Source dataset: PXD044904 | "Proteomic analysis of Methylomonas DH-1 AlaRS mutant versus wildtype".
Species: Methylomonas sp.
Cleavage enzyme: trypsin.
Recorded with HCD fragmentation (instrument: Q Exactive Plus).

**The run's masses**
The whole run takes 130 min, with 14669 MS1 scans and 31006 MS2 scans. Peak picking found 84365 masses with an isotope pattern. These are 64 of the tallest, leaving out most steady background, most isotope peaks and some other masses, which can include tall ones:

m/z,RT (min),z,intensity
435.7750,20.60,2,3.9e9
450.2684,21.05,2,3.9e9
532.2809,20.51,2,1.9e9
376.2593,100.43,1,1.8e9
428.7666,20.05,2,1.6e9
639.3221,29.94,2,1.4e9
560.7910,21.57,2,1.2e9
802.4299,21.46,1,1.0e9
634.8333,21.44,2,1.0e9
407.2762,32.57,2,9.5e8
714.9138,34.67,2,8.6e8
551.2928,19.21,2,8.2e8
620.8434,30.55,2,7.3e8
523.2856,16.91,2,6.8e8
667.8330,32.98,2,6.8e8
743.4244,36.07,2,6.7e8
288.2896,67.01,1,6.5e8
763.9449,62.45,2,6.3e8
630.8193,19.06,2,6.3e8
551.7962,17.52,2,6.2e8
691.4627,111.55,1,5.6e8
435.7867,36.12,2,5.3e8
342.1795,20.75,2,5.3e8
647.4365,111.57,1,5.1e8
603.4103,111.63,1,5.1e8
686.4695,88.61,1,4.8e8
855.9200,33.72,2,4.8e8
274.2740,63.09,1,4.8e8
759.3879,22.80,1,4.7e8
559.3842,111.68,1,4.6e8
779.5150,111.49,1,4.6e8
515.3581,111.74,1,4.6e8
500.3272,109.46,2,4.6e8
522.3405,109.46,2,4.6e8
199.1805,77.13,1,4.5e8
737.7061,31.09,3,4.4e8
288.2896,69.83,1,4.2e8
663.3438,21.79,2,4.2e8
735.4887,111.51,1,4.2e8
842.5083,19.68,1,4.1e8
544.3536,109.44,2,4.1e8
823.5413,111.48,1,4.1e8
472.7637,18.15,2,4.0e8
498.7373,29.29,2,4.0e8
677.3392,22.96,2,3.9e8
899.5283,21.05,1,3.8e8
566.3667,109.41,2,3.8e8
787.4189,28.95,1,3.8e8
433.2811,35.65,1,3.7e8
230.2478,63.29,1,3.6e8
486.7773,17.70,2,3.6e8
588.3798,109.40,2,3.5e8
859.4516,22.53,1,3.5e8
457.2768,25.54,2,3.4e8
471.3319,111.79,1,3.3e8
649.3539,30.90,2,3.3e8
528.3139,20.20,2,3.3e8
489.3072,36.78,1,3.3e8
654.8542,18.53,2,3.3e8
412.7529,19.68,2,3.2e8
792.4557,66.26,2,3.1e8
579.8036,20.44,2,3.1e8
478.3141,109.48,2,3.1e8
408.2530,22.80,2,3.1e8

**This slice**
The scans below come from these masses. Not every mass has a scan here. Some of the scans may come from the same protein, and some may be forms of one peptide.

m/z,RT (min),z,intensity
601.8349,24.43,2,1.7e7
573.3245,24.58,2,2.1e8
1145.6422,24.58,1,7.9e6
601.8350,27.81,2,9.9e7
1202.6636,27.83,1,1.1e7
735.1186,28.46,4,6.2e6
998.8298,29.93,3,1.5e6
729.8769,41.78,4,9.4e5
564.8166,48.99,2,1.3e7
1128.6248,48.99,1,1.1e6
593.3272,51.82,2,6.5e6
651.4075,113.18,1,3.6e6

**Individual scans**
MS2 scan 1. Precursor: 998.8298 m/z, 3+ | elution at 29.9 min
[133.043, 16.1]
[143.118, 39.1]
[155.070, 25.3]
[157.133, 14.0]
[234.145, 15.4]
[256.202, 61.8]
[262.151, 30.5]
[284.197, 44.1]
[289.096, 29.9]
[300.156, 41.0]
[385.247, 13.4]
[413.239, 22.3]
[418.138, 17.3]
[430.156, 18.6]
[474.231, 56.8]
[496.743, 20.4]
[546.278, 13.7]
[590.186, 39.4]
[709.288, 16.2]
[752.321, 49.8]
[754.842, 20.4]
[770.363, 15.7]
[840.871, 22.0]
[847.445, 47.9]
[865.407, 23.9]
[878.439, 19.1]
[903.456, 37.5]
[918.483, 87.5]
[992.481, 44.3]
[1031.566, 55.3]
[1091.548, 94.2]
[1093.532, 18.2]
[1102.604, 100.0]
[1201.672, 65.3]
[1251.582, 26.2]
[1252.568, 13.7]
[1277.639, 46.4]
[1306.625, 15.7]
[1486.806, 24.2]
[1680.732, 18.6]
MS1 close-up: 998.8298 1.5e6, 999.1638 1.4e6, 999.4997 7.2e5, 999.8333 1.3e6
Peptide candidates:
1. [Carbamidomethyl]-LLVHDENNVC[Carbamidomethyl]QEGDIVAIASC[Carbamidomethyl]RPISK (confidence 0.45)
2. other (confidence 0.55)
Protein: Small ribosomal subunit protein uS17 (rpsQ, A0A177NZ85, Methylomonas koyamae), if the peptide is right
Fragment ions: y2 at 234.145 | y7 at 847.445 | y8 at 918.483 | y9 at 1031.566 | y10 at 1102.604 | y11 at 1201.672 | y14 at 1486.806 | y23++ at 1306.625 | b2 at 284.197 | b7 at 878.439 | b8 at 992.481 | b8++ at 496.743 | b9 at 1091.548 | b9++ at 546.278 | b10 at 1251.582 | b12++ at 754.842 | b14 at 1680.732 | b14++ at 840.871 | a1 at 143.118 | a2 at 256.202 | int. C[Carbamidomethyl]Q at 289.096 | int. C[Carbamidomethyl]QE at 418.138 | int. QEGD at 430.156 | imm(C(cam)) at 133.043

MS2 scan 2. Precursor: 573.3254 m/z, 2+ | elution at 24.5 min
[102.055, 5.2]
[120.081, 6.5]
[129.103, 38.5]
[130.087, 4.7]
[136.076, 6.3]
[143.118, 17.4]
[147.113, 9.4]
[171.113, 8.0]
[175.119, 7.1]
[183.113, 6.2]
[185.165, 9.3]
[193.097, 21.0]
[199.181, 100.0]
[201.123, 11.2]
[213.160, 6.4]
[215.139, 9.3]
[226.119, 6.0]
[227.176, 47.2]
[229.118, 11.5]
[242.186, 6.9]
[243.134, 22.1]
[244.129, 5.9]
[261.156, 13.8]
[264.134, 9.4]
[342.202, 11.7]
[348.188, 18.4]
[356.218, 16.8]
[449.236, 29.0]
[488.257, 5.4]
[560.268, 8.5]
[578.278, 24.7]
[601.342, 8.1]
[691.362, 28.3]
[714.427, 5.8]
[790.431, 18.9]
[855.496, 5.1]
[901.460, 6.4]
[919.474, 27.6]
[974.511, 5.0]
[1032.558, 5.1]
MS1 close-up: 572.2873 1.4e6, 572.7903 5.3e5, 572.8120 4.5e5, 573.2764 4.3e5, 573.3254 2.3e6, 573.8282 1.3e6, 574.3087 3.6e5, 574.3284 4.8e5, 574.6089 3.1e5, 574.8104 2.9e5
Peptide candidates:
1. LLEVIETSNK (confidence 0.99)
Protein: Small ribosomal subunit protein uS17 (rpsQ, A0A177NZ85, Methylomonas koyamae)
Fragment ions: y1 at 147.113 | y2 at 261.156 | y3 at 348.188 | y4 at 449.236 | y5 at 578.278 | y6 at 691.362 | y7 at 790.431 | y8 at 919.474 | y9 at 1032.558 | b2 at 227.176 | b3 at 356.218 | y1-H2O at 129.103 | y1-NH3 at 130.087 | y2-NH3 at 244.129 | y5-H2O at 560.268 | y8-H2O at 901.460 | a2 at 199.181 | int. VI-CO at 185.165 | int. EV-CO at 201.123 | int. VI at 213.160 | int. LE-CO at 215.139 | int. EV at 229.118 | int. LE at 243.134 | int. LEV at 342.202 | imm(E) at 102.055

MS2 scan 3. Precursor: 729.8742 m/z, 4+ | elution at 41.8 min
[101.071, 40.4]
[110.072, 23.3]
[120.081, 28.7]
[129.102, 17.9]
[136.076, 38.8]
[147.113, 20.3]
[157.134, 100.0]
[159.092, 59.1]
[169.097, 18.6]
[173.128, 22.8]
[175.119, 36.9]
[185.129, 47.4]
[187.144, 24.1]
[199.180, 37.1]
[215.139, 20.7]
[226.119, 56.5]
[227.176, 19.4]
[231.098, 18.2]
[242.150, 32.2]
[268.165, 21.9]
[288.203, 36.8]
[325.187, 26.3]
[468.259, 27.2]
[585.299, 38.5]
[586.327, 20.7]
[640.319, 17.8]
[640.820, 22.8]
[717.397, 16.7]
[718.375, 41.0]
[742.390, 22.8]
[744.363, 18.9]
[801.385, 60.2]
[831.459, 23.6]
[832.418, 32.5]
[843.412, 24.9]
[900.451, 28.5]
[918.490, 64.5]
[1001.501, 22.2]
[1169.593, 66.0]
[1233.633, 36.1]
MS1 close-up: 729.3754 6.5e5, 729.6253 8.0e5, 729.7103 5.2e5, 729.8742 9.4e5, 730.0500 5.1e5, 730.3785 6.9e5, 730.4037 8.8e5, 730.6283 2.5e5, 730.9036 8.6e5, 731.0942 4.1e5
Peptide candidates: unidentified

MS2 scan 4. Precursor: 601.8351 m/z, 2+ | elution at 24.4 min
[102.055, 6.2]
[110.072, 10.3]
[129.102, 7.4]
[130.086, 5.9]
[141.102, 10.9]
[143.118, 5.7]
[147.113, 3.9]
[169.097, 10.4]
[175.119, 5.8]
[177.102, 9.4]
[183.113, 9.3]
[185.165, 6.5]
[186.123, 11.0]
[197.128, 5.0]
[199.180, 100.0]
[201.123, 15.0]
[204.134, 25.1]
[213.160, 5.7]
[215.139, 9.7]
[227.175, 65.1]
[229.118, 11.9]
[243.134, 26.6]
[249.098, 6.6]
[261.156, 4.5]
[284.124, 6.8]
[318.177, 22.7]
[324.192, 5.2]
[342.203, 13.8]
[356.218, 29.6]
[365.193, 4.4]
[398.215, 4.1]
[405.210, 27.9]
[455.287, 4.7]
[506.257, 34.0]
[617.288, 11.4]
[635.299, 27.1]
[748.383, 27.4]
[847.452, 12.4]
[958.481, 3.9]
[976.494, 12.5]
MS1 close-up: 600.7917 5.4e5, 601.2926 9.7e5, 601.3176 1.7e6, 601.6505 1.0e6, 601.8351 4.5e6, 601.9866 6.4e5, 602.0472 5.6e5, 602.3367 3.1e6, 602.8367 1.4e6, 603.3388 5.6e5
Peptide candidates: unknown

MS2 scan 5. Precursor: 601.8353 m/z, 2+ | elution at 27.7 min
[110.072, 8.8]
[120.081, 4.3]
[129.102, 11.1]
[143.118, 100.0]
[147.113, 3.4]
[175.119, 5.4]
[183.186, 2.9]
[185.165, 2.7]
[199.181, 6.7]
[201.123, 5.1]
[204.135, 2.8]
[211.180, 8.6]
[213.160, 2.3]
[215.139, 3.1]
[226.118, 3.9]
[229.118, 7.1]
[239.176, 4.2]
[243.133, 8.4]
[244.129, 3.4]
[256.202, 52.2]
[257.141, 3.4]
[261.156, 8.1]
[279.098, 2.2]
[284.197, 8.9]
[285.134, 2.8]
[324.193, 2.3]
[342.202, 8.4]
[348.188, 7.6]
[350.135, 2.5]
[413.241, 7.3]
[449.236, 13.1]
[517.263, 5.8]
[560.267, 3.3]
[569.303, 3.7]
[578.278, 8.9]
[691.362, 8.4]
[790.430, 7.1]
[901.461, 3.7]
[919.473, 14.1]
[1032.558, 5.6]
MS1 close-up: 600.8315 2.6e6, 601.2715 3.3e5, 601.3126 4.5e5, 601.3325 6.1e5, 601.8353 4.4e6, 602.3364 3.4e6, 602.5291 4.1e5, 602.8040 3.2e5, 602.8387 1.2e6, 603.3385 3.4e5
Against scan 2, the neutral mass is about 57.02 Da heavier. Recurring here: that scan's y2, y3, y4, y5, y6, y7, y8 and y9. Shifted by that mass: scan 2's b2 to 284.197, b3 to 413.241.
Peptide candidates:
1. [Carbamidomethyl]-LLEVIETSNK (confidence 0.85)
2. other (confidence 0.15)
Protein: Small ribosomal subunit protein uS17 (rpsQ, A0A177NZ85, Methylomonas koyamae)
Fragment ions: y1 at 147.113 | y2 at 261.156 | y3 at 348.188 | y4 at 449.236 | y5 at 578.278 | y6 at 691.362 | y7 at 790.430 | y8 at 919.473 | y9 at 1032.558 | b2 at 284.197 | b3 at 413.241 | y1-H2O at 129.102 | y2-NH3 at 244.129 | y5-H2O at 560.267 | y8-H2O at 901.461 | a1 at 143.118 | a2 at 256.202 | int. VI-CO at 185.165 | int. EV-CO at 201.123 | int. VI at 213.160 | int. LE-CO at 215.139 | int. EV at 229.118 | int. LE at 243.133 | int. LEV-H2O at 324.193 | int. LEV at 342.202

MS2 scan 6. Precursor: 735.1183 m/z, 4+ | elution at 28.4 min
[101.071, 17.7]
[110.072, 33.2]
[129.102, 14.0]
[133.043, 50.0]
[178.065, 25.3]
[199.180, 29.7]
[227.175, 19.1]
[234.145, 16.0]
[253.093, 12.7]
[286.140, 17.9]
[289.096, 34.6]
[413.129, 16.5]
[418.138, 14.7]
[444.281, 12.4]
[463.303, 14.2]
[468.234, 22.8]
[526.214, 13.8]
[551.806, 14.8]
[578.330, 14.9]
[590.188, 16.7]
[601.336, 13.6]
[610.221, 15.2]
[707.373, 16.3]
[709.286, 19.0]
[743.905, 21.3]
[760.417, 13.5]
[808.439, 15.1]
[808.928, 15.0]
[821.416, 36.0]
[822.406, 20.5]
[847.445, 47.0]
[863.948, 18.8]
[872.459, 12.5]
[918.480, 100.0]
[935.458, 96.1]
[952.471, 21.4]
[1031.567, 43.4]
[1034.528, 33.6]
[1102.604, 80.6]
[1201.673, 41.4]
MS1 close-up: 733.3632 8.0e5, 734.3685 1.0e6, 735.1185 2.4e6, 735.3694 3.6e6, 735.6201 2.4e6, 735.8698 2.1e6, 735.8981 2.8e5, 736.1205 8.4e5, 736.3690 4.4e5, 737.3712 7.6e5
Peptide candidates:
1. LLVHDENNVC[Carbamidomethyl]QEGDIVAIASC[Carbamidomethyl]RPISK (confidence 0.99)
Protein: Small ribosomal subunit protein uS17 (rpsQ, A0A177NZ85, Methylomonas koyamae)
Fragment ions: y2 at 234.145 | y4 at 444.281 | y6 at 760.417 | y7 at 847.445 | y8 at 918.480 | y9 at 1031.567 | y10 at 1102.604 | y10++ at 551.806 | y11 at 1201.673 | y11++ at 601.336 | y14++ at 743.905 | y16++ at 872.459 | y17++ at 952.471 | b2 at 227.175 | b4 at 463.303 | b5 at 578.330 | b6 at 707.373 | b7 at 821.416 | b8 at 935.458 | b8++ at 468.234 | b9 at 1034.528 | y1-H2O at 129.102 | y16-NH3++ at 863.948 | a2 at 199.180 | int. HD at 253.093 | int. GDI at 286.140 | int. C[Carbamidomethyl]Q at 289.096 | int. C[Carbamidomethyl]QE at 418.138 | imm(Q) at 101.071 | imm(H) at 110.072 | imm(C(cam)) at 133.043

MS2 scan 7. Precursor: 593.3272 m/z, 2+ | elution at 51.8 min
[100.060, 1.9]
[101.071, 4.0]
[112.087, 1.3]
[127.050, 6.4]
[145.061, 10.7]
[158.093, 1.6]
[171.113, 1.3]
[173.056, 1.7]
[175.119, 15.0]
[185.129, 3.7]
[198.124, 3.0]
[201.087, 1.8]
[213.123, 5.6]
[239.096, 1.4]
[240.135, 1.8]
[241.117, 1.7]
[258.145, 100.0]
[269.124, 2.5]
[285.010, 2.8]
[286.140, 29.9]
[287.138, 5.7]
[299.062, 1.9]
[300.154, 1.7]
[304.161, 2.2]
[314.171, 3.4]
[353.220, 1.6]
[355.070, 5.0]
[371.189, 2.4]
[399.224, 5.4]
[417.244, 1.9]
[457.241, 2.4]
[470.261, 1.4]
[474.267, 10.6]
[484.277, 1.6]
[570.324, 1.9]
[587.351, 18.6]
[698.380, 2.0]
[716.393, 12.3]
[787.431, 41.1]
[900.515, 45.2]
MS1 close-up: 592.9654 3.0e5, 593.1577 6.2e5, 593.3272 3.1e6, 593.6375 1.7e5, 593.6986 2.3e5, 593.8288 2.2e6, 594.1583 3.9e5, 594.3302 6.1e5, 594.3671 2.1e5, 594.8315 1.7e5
Peptide candidates:
1. [Carbamidomethyl]-DLLAELGLER (confidence 0.85)
2. other (confidence 0.15)
Protein: ABC transporter (A1356_02545, A0A177NW98, Methylomonas koyamae)
Fragment ions: y1 at 175.119 | y2 at 304.161 | y3 at 417.244 | y4 at 474.267 | y5 at 587.351 | y6 at 716.393 | y7 at 787.431 | y8 at 900.515 | b1 at 173.056 | b2 at 286.140 | b3 at 399.224 | b4 at 470.261 | y1-NH3 at 158.093 | y2-NH3 at 287.138 | y4-NH3 at 457.241 | y5-NH3 at 570.324 | y6-H2O at 698.380 | a1 at 145.061 | a2 at 258.145 | int. LG at 171.113 | int. LA at 185.129 | int. AE at 201.087 | int. ELG at 300.154 | int. LAE at 314.171 | int. AELG at 371.189 | imm(R-NH3) at 112.087

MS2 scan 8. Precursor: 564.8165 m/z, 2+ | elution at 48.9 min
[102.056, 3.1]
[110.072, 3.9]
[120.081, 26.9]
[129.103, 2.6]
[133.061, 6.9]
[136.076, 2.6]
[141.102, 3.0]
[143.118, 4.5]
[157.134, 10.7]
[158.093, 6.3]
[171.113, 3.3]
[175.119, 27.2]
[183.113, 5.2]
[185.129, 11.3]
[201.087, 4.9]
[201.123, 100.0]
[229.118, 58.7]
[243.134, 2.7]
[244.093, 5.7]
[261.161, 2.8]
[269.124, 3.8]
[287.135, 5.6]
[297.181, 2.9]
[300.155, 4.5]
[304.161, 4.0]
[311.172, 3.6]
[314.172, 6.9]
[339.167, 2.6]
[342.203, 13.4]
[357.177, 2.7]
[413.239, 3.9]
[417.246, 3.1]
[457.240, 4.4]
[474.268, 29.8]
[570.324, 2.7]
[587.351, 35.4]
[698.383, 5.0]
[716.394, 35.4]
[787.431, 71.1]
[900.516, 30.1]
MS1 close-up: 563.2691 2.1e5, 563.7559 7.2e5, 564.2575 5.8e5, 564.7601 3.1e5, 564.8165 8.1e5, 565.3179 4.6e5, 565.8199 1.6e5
Compared with scan 7, the neutral mass is about 57.02 Da lighter. Shared peaks include scan 7's y1, y2, y3, y4, y5, y6, y7 and y8. Shifted by that mass: scan 7's b2 to 229.118, b3 to 342.203, b4 to 413.239.
Peptide candidates:
1. DLLAELGLER (confidence 0.99)
Protein: ABC transporter (A1356_02545, A0A177NW98, Methylomonas koyamae)
Fragment ions: y1 at 175.119 | y2 at 304.161 | y3 at 417.246 | y4 at 474.268 | y5 at 587.351 | y6 at 716.394 | y7 at 787.431 | y8 at 900.516 | b2 at 229.118 | b3 at 342.203 | b4 at 413.239 | y1-NH3 at 158.093 | y2-NH3 at 287.135 | y4-NH3 at 457.240 | y5-NH3 at 570.324 | y6-H2O at 698.383 | a2 at 201.123 | int. LG-CO at 143.118 | int. LA-CO at 157.134 | int. LG at 171.113 | int. LA at 185.129 | int. AE at 201.087 | int. EL at 243.134 | int. ELG at 300.155 | int. LAE at 314.172 | imm(E) at 102.056

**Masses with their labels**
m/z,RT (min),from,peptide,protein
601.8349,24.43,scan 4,unlabelled,-
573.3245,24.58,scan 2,LLEVIETSNK,rpsQ
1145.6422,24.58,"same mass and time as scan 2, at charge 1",LLEVIETSNK,rpsQ
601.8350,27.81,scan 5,[Carbamidomethyl]-LLEVIETSNK,rpsQ
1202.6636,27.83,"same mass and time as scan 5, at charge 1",[Carbamidomethyl]-LLEVIETSNK,rpsQ
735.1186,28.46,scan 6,LLVHDENNVC[Carbamidomethyl]QEGDIVAIASC[Carbamidomethyl]RPISK,rpsQ
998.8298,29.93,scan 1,[Carbamidomethyl]-LLVHDENNVC[Carbamidomethyl]QEGDIVAIASC[Carbamidomethyl]RPISK (only a guess),"rpsQ, if the peptide is right"
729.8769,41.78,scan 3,unlabelled,-
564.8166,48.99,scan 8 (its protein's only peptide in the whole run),DLLAELGLER,ABC transporter (A0A177NW98) (rests on one peptide)
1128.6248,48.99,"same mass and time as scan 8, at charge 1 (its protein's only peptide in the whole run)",DLLAELGLER,ABC transporter (A0A177NW98) (rests on one peptide)
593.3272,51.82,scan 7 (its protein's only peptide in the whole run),[Carbamidomethyl]-DLLAELGLER,ABC transporter (A0A177NW98) (rests on one peptide)
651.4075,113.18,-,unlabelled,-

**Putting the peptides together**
- Scans 2, 5 and 6: 2 peptides of Small ribosomal subunit protein uS17 (rpsQ, A0A177NZ85, Methylomonas koyamae). These scans cover residues 47-72 and 78-87 of its 87 residues. Scan 1 may belong here too.